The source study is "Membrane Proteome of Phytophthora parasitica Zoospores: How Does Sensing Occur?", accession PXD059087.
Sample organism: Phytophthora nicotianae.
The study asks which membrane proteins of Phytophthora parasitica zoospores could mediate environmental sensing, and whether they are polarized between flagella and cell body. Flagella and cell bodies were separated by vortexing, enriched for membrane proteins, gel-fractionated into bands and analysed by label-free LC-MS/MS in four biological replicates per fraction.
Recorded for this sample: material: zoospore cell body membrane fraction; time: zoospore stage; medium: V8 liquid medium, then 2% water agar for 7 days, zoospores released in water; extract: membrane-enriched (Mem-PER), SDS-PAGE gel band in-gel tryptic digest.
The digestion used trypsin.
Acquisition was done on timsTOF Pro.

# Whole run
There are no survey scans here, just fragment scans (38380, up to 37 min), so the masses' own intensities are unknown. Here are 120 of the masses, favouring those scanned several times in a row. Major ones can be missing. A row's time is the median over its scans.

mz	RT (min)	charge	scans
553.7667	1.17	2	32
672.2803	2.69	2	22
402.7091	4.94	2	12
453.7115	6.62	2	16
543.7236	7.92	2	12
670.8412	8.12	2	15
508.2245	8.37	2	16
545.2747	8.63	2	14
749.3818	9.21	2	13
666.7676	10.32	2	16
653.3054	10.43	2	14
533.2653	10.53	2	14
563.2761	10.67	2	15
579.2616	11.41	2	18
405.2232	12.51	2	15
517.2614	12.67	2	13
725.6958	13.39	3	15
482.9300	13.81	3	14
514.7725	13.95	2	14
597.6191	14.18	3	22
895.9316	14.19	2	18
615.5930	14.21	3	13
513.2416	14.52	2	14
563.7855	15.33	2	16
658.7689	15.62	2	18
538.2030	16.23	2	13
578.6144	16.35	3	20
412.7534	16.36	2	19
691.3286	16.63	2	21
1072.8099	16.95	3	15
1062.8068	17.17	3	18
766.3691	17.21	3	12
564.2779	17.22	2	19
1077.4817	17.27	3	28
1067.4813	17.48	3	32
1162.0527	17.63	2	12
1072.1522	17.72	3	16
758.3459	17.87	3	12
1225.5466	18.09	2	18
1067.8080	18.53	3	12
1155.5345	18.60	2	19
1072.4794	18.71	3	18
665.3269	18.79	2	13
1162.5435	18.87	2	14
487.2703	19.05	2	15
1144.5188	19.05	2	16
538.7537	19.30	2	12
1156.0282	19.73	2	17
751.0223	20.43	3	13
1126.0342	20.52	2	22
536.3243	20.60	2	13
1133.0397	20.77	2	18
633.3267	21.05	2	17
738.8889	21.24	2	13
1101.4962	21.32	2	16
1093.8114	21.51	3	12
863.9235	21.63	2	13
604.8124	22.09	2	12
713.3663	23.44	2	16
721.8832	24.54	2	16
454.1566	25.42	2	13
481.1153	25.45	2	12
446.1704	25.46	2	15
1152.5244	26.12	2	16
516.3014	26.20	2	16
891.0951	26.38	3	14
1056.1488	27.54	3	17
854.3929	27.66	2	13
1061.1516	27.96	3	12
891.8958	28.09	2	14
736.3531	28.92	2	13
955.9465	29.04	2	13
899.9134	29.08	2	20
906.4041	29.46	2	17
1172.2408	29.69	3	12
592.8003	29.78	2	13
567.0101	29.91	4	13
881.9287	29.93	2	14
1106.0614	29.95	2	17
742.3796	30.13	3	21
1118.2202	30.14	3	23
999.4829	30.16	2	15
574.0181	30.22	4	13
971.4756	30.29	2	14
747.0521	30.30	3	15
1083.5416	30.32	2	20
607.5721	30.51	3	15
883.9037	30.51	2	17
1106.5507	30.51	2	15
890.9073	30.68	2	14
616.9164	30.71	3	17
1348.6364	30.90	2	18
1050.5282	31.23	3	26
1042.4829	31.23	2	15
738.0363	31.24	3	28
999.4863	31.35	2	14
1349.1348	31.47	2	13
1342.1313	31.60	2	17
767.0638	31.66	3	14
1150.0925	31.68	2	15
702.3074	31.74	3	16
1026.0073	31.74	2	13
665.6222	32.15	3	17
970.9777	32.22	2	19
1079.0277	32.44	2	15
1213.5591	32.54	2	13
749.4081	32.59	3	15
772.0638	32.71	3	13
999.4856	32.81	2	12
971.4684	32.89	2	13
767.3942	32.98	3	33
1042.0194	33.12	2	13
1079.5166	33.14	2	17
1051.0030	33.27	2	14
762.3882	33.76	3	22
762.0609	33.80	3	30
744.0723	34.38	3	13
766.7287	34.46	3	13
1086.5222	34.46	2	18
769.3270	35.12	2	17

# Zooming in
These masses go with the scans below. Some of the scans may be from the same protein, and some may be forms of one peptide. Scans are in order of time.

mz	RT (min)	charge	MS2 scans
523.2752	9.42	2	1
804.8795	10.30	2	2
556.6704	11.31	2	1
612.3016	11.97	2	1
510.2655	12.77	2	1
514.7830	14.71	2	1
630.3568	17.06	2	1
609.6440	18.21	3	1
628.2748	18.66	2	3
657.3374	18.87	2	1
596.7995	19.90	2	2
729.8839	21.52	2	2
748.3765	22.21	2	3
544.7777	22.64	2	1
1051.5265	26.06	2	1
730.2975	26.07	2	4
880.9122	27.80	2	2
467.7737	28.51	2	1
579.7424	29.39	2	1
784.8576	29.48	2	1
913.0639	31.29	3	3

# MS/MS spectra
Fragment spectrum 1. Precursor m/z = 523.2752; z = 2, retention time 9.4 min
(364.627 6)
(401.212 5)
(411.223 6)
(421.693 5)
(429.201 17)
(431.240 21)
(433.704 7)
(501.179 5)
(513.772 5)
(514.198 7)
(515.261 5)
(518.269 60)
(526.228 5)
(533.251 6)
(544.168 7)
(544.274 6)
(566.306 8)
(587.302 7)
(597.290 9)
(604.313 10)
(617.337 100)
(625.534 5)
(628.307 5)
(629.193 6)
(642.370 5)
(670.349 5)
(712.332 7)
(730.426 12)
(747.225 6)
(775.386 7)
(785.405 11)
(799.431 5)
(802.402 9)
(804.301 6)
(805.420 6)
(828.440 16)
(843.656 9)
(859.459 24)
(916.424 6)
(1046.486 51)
Identified fragments:
* 431.240 = y_4
* 518.269 = y_5
* 617.337 = y_6
* 730.426 = y_7
* 859.459 = y_8
* 429.201 = b_4
* 597.290 = b_6-H2O
Assignment: GEEIVSGAQR (confidence 90%)

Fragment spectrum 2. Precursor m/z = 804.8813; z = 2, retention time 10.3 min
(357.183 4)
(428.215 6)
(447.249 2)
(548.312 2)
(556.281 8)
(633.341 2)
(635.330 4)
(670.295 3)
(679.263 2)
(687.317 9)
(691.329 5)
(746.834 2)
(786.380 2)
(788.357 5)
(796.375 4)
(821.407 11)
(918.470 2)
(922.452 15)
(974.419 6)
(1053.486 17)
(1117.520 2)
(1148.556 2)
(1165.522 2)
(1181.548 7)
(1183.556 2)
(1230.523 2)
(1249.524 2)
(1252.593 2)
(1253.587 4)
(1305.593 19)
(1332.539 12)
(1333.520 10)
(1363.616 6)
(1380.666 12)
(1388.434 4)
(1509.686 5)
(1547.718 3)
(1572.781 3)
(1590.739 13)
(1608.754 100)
Identified fragments:
* 447.249 = y_4
* 548.312 = y_5
* 635.330 = y_6
* 821.407 = y_8
* 922.452 = y_9
* 1053.486 = y_10
* 1181.548 = y_11
* 1252.593 = y_12
* 1380.666 = y_13
* 1509.686 = y_14
* 357.183 = b_3
* 428.215 = b_4
* 556.281 = b_5
* 687.317 = b_6
* 788.357 = b_7
* 974.419 = b_9
* 1249.524 = b_12
* 1363.616 = y_13-NH3
* 746.834 = y_14-NH3 2+
* 670.295 = b_6-NH3
* 796.375 = parent-NH3 2+
* 1608.754 = parent
Assignment: VEQAQMTGESTSVNK (confidence 99%)

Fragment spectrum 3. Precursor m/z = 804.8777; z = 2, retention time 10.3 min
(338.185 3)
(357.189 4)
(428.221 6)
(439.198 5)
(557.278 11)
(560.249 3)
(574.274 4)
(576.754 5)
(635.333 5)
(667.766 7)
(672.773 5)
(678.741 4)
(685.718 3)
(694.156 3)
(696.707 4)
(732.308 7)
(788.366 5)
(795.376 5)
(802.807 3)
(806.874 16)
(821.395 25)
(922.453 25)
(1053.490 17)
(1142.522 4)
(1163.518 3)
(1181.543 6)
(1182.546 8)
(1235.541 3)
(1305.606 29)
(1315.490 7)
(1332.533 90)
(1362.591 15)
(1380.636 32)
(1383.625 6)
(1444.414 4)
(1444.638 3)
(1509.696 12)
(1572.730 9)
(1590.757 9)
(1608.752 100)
The same precursor as scan 2 and at about the same time. Shared peaks include scan 2's b_7, y_6, y_8, y_9, y_10, y_11, y_13 and y_14.
Identified fragments:
* 635.333 = y_6
* 821.395 = y_8
* 922.453 = y_9
* 1053.490 = y_10
* 1181.543 = y_11
* 1380.636 = y_13
* 1509.696 = y_14
* 428.221 = b_4
* 788.366 = b_7
* 1163.518 = y_11-H2O
* 1235.541 = y_12-NH3
* 1444.638 = b_14-H2O
* 1608.752 = parent
* 1182.546 = y_11 iso1
Assignment: VEQAQMTGESTSVNK (confidence 99%)

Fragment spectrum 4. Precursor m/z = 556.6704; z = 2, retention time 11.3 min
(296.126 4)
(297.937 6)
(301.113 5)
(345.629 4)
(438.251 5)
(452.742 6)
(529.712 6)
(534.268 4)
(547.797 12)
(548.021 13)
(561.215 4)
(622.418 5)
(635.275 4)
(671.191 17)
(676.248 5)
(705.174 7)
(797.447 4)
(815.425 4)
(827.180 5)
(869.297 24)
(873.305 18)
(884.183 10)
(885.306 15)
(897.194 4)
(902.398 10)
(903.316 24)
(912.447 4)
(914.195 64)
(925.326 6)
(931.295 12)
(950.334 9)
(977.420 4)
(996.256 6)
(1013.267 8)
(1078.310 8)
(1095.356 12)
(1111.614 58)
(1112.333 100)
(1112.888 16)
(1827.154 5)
Identified fragments: -
Assignment: none found

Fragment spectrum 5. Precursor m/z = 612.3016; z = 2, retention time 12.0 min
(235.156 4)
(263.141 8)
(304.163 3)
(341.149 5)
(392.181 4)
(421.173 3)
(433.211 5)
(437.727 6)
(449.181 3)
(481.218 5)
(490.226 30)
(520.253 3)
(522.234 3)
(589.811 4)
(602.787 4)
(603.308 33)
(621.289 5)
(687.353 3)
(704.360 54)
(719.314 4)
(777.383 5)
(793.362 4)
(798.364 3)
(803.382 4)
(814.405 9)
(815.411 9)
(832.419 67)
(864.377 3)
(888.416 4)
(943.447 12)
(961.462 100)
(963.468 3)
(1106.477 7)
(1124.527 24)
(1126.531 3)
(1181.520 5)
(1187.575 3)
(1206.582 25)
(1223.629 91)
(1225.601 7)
Identified fragments:
* 304.163 = y_2
* 433.211 = y_3
* 490.226 = y_4
* 603.308 = y_5
* 704.360 = y_6
* 832.419 = y_7
* 961.462 = y_8
* 1124.527 = y_9
* 263.141 = b_2
* 392.181 = b_3
* 621.289 = b_5
* 814.405 = y_7-H2O
* 943.447 = y_8-H2O
* 421.173 = internal YEQ
* 815.411 = y_7-H2O iso1
Assignment: VYEQTLGEER (confidence 99%)

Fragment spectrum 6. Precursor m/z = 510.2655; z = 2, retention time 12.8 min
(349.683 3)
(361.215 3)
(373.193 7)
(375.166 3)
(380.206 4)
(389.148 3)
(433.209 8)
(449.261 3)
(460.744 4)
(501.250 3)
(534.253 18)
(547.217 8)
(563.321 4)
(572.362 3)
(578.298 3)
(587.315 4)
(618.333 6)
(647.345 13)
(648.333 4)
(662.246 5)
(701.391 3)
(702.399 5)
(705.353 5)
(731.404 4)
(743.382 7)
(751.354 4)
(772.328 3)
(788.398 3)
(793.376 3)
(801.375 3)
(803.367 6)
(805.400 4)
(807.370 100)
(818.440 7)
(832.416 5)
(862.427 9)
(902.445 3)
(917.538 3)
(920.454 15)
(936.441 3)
Identified fragments:
* 433.209 = y_4
* 534.253 = y_5
* 647.345 = y_6
* 807.370 = y_7
* 920.454 = y_8
* 373.193 = b_3
* 587.315 = b_5
* 902.445 = y_8-H2O
Assignment: VIC(cam)ITGDNK (confidence 99%)

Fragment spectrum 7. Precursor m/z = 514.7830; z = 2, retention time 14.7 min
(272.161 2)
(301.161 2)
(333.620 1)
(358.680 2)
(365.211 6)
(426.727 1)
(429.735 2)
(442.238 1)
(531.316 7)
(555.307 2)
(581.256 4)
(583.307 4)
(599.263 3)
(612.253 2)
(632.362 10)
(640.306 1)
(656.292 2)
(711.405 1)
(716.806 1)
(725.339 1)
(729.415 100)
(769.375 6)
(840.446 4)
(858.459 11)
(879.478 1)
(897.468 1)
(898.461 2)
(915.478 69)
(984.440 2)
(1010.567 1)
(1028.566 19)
Identified fragments:
* 531.316 = y_5
* 632.362 = y_6
* 729.415 = y_7
* 365.211 = y_7 2+
* 858.459 = y_8
* 429.735 = y_8 2+
* 915.478 = y_9
* 769.375 = b_8
* 711.405 = y_7-H2O
* 840.446 = y_8-H2O
* 897.468 = y_9-H2O
* 898.461 = y_9-NH3
* 272.161 = a_3
* 1028.566 = parent
* 583.307 = internal PTEAAL
Assignment: IGEPTEAALK (confidence 99%)

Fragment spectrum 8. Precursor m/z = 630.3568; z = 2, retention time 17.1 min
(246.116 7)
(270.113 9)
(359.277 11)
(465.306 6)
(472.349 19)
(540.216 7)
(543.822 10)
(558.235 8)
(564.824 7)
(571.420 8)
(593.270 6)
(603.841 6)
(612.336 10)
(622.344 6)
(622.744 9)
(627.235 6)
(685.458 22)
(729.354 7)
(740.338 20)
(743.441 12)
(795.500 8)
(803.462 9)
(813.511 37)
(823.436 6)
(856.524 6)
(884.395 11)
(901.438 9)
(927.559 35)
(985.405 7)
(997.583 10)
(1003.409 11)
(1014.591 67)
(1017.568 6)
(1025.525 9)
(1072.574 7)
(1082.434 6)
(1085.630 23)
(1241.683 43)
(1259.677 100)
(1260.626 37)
Identified fragments:
* 472.349 = y_4
* 571.420 = y_5
* 685.458 = y_6
* 813.511 = y_7
* 927.559 = y_8
* 1014.591 = y_9
* 1085.630 = y_10
* 901.438 = b_9
Assignment: SSASNQNVLLVK (confidence 99%)

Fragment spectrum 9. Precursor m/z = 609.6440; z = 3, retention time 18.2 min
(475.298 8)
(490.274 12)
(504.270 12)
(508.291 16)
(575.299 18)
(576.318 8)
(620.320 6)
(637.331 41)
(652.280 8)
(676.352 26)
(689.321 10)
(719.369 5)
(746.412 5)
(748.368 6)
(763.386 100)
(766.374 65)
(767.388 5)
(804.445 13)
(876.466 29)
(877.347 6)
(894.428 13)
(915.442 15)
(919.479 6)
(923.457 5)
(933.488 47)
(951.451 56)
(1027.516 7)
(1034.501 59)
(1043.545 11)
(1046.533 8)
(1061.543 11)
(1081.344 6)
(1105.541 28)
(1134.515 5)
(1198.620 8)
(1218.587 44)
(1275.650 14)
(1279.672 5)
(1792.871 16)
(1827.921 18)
Identified fragments:
* 504.270 = y_4
* 575.299 = y_5
* 676.352 = y_6
* 763.386 = y_7
* 876.466 = y_8
* 933.488 = y_9
* 1061.543 = y_10
* 508.291 = b_5
* 637.331 = b_6
* 766.374 = b_7
* 894.428 = b_8
* 951.451 = b_9
* 1043.545 = y_10-H2O
* 490.274 = b_5-H2O
* 748.368 = b_7-H2O
* 1046.533 = b_10-H2O
* 767.388 = b_15-H2O 2+
* 923.457 = a_9
Assignment: HLGVTEEQGLSTAEVEK (confidence 99%)
Likely co-fragmented peptide: IADDTDINTLK, charge 2, m/z 609.81; its peaks: y_7 804.445, y_8 919.479, y_9 1034.501, y_10 1105.541

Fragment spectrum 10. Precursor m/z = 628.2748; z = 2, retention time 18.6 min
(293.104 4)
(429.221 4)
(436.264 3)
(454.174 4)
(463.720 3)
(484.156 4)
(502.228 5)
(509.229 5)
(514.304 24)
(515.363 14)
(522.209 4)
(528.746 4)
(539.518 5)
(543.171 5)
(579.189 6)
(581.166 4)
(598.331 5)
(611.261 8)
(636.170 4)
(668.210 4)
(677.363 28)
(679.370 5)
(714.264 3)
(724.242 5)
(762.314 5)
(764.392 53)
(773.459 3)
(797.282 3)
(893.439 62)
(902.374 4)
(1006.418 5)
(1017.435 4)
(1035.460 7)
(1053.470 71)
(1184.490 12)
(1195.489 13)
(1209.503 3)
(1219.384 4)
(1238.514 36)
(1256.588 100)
Identified fragments:
* 514.304 = y_4
* 677.363 = y_5
* 764.392 = y_6
* 893.439 = y_7
* 1053.470 = y_8
* 1184.490 = y_9
* 579.189 = b_5
* 1035.460 = y_8-H2O
* 724.242 = b_6-H2O
Assignment: AMC(cam)ESYPELR (confidence 99%)

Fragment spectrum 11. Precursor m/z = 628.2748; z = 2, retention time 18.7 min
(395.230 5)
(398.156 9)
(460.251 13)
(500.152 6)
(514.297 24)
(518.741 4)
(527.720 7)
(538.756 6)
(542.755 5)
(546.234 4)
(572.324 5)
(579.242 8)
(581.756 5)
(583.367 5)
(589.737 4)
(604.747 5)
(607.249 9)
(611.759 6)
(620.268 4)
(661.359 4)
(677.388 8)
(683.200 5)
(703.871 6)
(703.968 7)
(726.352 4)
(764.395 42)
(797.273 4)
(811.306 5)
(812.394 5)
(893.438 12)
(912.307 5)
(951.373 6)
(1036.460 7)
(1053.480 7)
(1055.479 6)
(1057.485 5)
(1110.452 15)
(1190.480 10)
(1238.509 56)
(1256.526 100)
Same precursor as scan 10 and at about the same time. The peaks in common include that scan's y_4, y_6, y_7 and y_8.
Identified fragments:
* 514.297 = y_4
* 764.395 = y_6
* 893.438 = y_7
* 1053.480 = y_8
* 1036.460 = y_8-NH3
Assignment: AMC(cam)ESYPELR (confidence 90%)

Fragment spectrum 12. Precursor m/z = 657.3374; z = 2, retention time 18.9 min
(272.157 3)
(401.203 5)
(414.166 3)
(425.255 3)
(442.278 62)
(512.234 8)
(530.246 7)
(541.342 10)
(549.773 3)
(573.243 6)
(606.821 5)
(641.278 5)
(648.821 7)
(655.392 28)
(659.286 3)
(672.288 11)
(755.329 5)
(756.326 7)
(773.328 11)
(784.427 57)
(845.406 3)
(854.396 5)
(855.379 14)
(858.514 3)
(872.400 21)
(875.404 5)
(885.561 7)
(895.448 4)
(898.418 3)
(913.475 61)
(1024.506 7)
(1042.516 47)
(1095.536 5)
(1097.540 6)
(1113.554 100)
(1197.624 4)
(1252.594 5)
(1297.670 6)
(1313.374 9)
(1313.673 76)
Identified fragments:
* 442.278 = y_4
* 541.342 = y_5
* 655.392 = y_6
* 784.427 = y_7
* 913.475 = y_8
* 1042.516 = y_9
* 1113.554 = y_10
* 606.821 = y_11 2+
* 272.157 = b_3
* 401.203 = b_4
* 530.246 = b_5
* 659.286 = b_6
* 773.328 = b_7
* 872.400 = b_8
* 425.255 = y_4-NH3
* 895.448 = y_8-H2O
* 1024.506 = y_9-H2O
* 1095.536 = y_10-H2O
* 512.234 = b_5-H2O
* 641.278 = b_6-H2O
* 755.329 = b_7-H2O
* 854.396 = b_8-H2O
* 855.379 = b_8-NH3
* 648.821 = parent-NH3 2+
* 1313.673 = parent
Assignment: TVAEEENVPGLR (confidence 99%)

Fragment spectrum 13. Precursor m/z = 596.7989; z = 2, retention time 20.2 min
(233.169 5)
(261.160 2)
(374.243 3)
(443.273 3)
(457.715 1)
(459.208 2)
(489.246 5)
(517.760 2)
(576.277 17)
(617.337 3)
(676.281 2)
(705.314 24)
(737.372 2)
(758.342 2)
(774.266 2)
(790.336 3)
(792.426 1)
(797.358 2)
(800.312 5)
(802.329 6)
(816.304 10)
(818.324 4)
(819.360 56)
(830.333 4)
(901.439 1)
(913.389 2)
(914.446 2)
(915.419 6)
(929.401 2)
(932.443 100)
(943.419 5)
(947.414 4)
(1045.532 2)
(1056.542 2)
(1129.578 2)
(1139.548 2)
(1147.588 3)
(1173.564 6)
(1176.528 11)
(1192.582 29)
Identified fragments:
* 489.246 = y_5
* 576.277 = y_6
* 705.314 = y_7
* 819.360 = y_8
* 932.443 = y_9
* 1045.532 = y_10
* 261.160 = b_2
* 374.243 = b_3
* 617.337 = b_5
* 802.329 = y_8-NH3
* 914.446 = y_9-H2O
* 915.419 = y_9-NH3
* 457.715 = y_9-H2O 2+
* 233.169 = a_2
Assignment: FILNESDAGAR (confidence 99%)

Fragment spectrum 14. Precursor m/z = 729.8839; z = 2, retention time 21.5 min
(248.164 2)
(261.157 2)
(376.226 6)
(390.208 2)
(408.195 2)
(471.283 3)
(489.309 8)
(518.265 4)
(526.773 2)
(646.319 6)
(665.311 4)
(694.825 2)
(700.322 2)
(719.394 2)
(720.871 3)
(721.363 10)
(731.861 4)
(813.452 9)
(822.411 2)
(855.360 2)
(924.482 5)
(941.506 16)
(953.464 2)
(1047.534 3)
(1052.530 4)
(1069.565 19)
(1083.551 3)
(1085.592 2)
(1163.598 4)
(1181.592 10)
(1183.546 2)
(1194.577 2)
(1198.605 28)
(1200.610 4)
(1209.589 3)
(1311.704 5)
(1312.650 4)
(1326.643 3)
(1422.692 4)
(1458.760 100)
Identified fragments:
* 248.164 = y_2
* 376.226 = y_3
* 489.309 = y_4
* 813.452 = y_7
* 941.506 = y_8
* 1069.565 = y_9
* 1198.605 = y_10
* 1311.704 = y_11
* 261.157 = b_2
* 390.208 = b_3
* 518.265 = b_4
* 646.319 = b_5
* 1083.551 = b_9
* 1312.650 = b_11
* 924.482 = y_8-NH3
* 1052.530 = y_9-NH3
* 526.773 = y_9-NH3 2+
* 1181.592 = y_10-NH3
* 1194.577 = b_10-NH3
* 720.871 = parent-H2O 2+
* 721.363 = parent-NH3 2+
* 1458.760 = parent
Assignment: FLEQQN(-nh3)QVLQTK (confidence 50%); alternatively FLEQQNQ(-nh3)VLQTK (confidence 25%)

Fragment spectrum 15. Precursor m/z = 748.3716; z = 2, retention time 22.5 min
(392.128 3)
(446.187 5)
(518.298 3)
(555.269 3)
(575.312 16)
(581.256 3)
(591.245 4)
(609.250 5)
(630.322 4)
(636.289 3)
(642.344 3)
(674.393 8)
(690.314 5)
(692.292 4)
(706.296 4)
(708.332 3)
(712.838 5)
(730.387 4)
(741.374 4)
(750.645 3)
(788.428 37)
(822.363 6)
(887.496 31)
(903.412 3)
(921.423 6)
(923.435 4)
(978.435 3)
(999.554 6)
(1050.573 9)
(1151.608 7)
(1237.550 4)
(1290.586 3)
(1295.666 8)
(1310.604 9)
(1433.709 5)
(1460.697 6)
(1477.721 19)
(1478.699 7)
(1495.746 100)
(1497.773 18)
Identified fragments:
* 518.298 = y_4
* 575.312 = y_5
* 674.393 = y_6
* 788.428 = y_7
* 887.496 = y_8
* 1050.573 = y_9
* 1151.608 = y_10
* 1295.666 = y_12
* 446.187 = b_5
* 609.250 = b_6
* 708.332 = b_7
* 822.363 = b_8
* 921.423 = b_9
* 978.435 = b_10
* 591.245 = b_6-H2O
* 690.314 = b_7-H2O
* 903.412 = b_9-H2O
* 581.256 = a_6
* 1495.746 = parent
Assignment: AEGSTYVNVGLETR (confidence 99%)

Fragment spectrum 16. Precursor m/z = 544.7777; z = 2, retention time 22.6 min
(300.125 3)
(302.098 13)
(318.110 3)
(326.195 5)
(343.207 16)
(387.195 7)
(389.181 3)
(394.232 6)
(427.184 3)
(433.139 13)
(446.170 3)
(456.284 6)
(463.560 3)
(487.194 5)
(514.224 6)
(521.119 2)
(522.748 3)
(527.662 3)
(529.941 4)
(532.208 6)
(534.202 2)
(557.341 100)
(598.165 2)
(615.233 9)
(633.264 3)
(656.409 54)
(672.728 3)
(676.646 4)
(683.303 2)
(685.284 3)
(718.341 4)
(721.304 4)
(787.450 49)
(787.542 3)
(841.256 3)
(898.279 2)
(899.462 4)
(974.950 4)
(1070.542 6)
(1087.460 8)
Identified fragments:
* 343.207 = y_3
* 557.341 = y_5
* 656.409 = y_6
* 787.450 = y_7
* 394.232 = y_7 2+
* 302.098 = b_3
* 433.139 = b_4
* 532.208 = b_5
* 899.462 = y_8-NH3
* 318.110 = internal GEM
Assignment: DGEMVTLPAR (confidence 99%)

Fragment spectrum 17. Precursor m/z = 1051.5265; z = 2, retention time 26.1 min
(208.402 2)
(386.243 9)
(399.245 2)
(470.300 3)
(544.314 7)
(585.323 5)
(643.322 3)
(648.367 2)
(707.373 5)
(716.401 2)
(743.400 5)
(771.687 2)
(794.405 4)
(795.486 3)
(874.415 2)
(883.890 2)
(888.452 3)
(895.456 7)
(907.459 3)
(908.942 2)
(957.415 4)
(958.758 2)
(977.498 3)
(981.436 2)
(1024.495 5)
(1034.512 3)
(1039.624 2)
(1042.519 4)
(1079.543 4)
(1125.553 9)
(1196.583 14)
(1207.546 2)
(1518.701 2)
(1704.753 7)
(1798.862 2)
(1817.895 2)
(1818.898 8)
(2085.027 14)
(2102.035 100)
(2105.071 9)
Identified fragments:
* 386.243 = y_4
* 544.314 = y_6
* 707.373 = y_7
* 794.405 = y_8
* 895.456 = y_9
* 1024.495 = y_10
* 1125.553 = y_11
* 1196.583 = y_12
* 908.942 = y_18 2+
* 470.300 = b_5
* 585.323 = b_6
* 743.400 = b_8
* 977.498 = b_10
* 1798.862 = y_18-H2O
* 888.452 = b_9-H2O
* 1042.519 = parent-H2O 2+
* 2102.035 = parent
Assignment: SVVLADGTYATETSYSAPAAK (confidence 99%)

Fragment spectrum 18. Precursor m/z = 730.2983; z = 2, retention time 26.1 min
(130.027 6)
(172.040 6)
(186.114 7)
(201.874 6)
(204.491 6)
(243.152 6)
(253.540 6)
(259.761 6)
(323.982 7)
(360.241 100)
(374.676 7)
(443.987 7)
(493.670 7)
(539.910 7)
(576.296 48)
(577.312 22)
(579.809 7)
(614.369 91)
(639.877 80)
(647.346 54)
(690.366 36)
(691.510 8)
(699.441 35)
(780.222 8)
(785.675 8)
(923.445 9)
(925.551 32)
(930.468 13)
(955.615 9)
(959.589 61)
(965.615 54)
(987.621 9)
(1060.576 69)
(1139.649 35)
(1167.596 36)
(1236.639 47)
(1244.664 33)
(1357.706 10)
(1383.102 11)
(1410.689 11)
Identified fragments: -
Assignment: not identified

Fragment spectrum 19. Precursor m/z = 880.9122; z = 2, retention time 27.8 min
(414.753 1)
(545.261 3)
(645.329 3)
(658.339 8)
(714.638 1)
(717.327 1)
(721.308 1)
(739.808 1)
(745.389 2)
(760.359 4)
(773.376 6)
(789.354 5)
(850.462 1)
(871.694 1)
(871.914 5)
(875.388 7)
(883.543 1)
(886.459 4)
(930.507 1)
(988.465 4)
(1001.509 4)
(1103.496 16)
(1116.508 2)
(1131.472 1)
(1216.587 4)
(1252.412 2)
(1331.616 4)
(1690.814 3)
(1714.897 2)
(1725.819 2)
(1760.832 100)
Identified fragments:
* 645.329 = y_6
* 760.359 = y_7
* 875.388 = y_8
* 988.465 = y_9
* 1103.496 = y_10
* 1216.587 = y_11
* 1331.616 = y_12
* 545.261 = b_6
* 658.339 = b_7
* 773.376 = b_8
* 886.459 = b_9
* 1116.508 = b_11
* 871.914 = parent-H2O 2+
* 1760.832 = parent
Assignment: ALGSTDIDIDDGADINR (confidence 90%)

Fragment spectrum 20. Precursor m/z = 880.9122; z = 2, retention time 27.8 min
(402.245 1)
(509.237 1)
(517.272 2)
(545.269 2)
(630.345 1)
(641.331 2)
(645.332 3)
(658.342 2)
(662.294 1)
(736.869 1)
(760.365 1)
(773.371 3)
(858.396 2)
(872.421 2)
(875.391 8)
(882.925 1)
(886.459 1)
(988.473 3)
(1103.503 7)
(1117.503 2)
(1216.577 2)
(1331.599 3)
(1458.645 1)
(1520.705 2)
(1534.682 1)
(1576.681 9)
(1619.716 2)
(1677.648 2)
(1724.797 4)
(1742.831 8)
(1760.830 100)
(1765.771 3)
Same precursor as scan 19 and at about the same time. The peaks in common include scan 19's b_9, y_6, y_7, y_8, y_9, y_10, y_11 and y_12.
Identified fragments:
* 402.245 = y_3
* 517.272 = y_4
* 645.332 = y_6
* 760.365 = y_7
* 875.391 = y_8
* 988.473 = y_9
* 1103.503 = y_10
* 1216.577 = y_11
* 1331.599 = y_12
* 1576.681 = y_15
* 658.342 = b_7
* 773.371 = b_8
* 886.459 = b_9
* 630.345 = a_7
* 872.421 = parent-NH3 2+
* 1760.830 = parent
Assignment: ALGSTDIDIDDGADINR (confidence 99%)

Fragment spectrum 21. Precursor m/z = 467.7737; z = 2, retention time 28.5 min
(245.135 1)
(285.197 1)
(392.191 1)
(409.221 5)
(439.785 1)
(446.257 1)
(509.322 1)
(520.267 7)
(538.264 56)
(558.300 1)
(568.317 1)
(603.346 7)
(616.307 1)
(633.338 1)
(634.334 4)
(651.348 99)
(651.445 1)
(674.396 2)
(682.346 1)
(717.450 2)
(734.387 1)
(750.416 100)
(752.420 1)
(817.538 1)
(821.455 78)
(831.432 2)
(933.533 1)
Identified fragments:
* 409.221 = y_3
* 538.264 = y_4
* 651.348 = y_5
* 750.416 = y_6
* 821.455 = y_7
* 392.191 = y_3-NH3
* 633.338 = y_5-H2O
Assignment: LAVLEFSR (confidence 99%)

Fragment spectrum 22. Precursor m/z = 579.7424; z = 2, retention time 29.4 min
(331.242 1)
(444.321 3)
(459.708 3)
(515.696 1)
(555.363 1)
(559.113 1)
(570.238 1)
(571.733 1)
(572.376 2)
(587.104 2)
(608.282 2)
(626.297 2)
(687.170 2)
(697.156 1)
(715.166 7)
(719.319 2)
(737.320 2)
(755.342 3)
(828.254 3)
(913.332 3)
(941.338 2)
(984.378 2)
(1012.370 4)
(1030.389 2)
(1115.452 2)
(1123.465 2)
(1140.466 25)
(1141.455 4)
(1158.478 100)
Identified fragments: -
Assignment: unassigned

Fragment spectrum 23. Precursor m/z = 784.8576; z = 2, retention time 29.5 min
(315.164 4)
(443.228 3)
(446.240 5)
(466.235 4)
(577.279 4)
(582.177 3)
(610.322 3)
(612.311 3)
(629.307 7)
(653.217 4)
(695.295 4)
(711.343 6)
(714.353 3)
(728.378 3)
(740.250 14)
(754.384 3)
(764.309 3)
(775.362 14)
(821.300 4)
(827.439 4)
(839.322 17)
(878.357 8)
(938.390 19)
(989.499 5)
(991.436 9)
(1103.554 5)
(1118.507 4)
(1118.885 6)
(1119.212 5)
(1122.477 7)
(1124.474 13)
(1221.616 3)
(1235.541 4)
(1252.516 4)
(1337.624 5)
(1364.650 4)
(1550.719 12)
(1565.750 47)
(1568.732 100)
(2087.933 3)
Identified fragments:
* 764.309 = y_6
* 878.357 = y_7
* 991.436 = y_8
* 1122.477 = y_9
* 1235.541 = y_10
* 446.240 = b_4
* 577.279 = b_5
* 775.362 = parent-H2O 2+
Assignment: NAFLMLNDC(cam)AQDR picked at isotope +1 (confidence 85%)

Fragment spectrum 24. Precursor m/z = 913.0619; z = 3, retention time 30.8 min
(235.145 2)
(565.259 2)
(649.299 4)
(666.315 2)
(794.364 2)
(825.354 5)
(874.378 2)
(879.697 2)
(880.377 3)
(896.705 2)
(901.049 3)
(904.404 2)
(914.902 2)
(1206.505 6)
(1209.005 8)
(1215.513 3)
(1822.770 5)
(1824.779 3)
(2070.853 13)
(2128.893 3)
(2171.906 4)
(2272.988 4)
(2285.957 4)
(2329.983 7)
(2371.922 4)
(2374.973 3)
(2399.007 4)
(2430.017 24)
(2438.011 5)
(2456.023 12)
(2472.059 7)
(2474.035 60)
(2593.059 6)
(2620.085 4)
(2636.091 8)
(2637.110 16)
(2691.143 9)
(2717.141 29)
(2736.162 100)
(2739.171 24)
Identified fragments: -
Assignment: not identified

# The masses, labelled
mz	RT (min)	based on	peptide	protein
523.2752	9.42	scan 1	GEEIVSGAQR	aspartate--tRNA ligase (A0A0W8CID8)
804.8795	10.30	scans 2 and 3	VEQAQMTGESTSVNK	P-type Ca(2+) transporter (W2KRL9)
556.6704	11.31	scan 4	no label	-
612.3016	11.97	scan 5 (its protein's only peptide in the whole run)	VYEQTLGEER	T-complex protein 1, zeta subunit (W2MGC9) (rests on one peptide)
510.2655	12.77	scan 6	VIC(cam)ITGDNK	P-type Ca(2+) transporter (W2KRL9)
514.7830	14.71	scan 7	IGEPTEAALK	P-type Ca(2+) transporter (W2KRL9)
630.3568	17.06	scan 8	SSASNQNVLLVK	P-type Ca(2+) transporter (W2KRL9)
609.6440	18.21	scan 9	HLGVTEEQGLSTAEVEK	P-type Ca(2+) transporter (W2KRL9)
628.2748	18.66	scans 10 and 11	AMC(cam)ESYPELR	Coatomer subunit beta (A0A0W8CWN2)
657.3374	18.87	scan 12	TVAEEENVPGLR	Coatomer subunit beta (A0A0W8CWN2)
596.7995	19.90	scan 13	FILNESDAGAR	Coatomer subunit beta (A0A0W8CWN2)
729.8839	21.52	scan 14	FLEQQN(-nh3)QVLQTK (only a guess)	-
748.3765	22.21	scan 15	AEGSTYVNVGLETR	aspartate--tRNA ligase (A0A0W8CID8)
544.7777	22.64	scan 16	DGEMVTLPAR	P-type Ca(2+) transporter (W2KRL9)
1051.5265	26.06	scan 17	SVVLADGTYATETSYSAPAAK	Coatomer subunit beta (A0A0W8CWN2)
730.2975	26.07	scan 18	no label	-
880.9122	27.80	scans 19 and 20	ALGSTDIDIDDGADINR	Coatomer subunit beta (A0A0W8CWN2)
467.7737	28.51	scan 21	LAVLEFSR	P-type Ca(2+) transporter (W2KRL9)
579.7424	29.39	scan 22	no label	-
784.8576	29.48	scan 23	NAFLMLNDC(cam)AQDR picked at isotope +1	Coatomer subunit beta (A0A0W8CWN2)
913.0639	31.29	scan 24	no label	-

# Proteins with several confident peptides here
- Scans 1 and 15: 2 peptides of aspartate--tRNA ligase (AM587_10009664, A0A0W8CID8). These scans cover residues 178-191 and 435-444 of its 514 residues.
- Scans 2, 3, 6, 7, 8, 9, 16 and 21: 7 peptides of P-type Ca(2+) transporter (L917_13045, W2KRL9). These scans cover residues 19-35, 136-145, 177-191, 432-441, 485-492, 514-525 and 640-648 of its 1045 residues.
- Scans 10, 11, 12, 13, 17, 19, 20 and 23: 6 peptides of Coatomer subunit beta (AM587_10016044, A0A0W8CWN2). These scans cover residues 194-204, 206-218, 435-444, 537-569 and 716-732 of its 993 residues.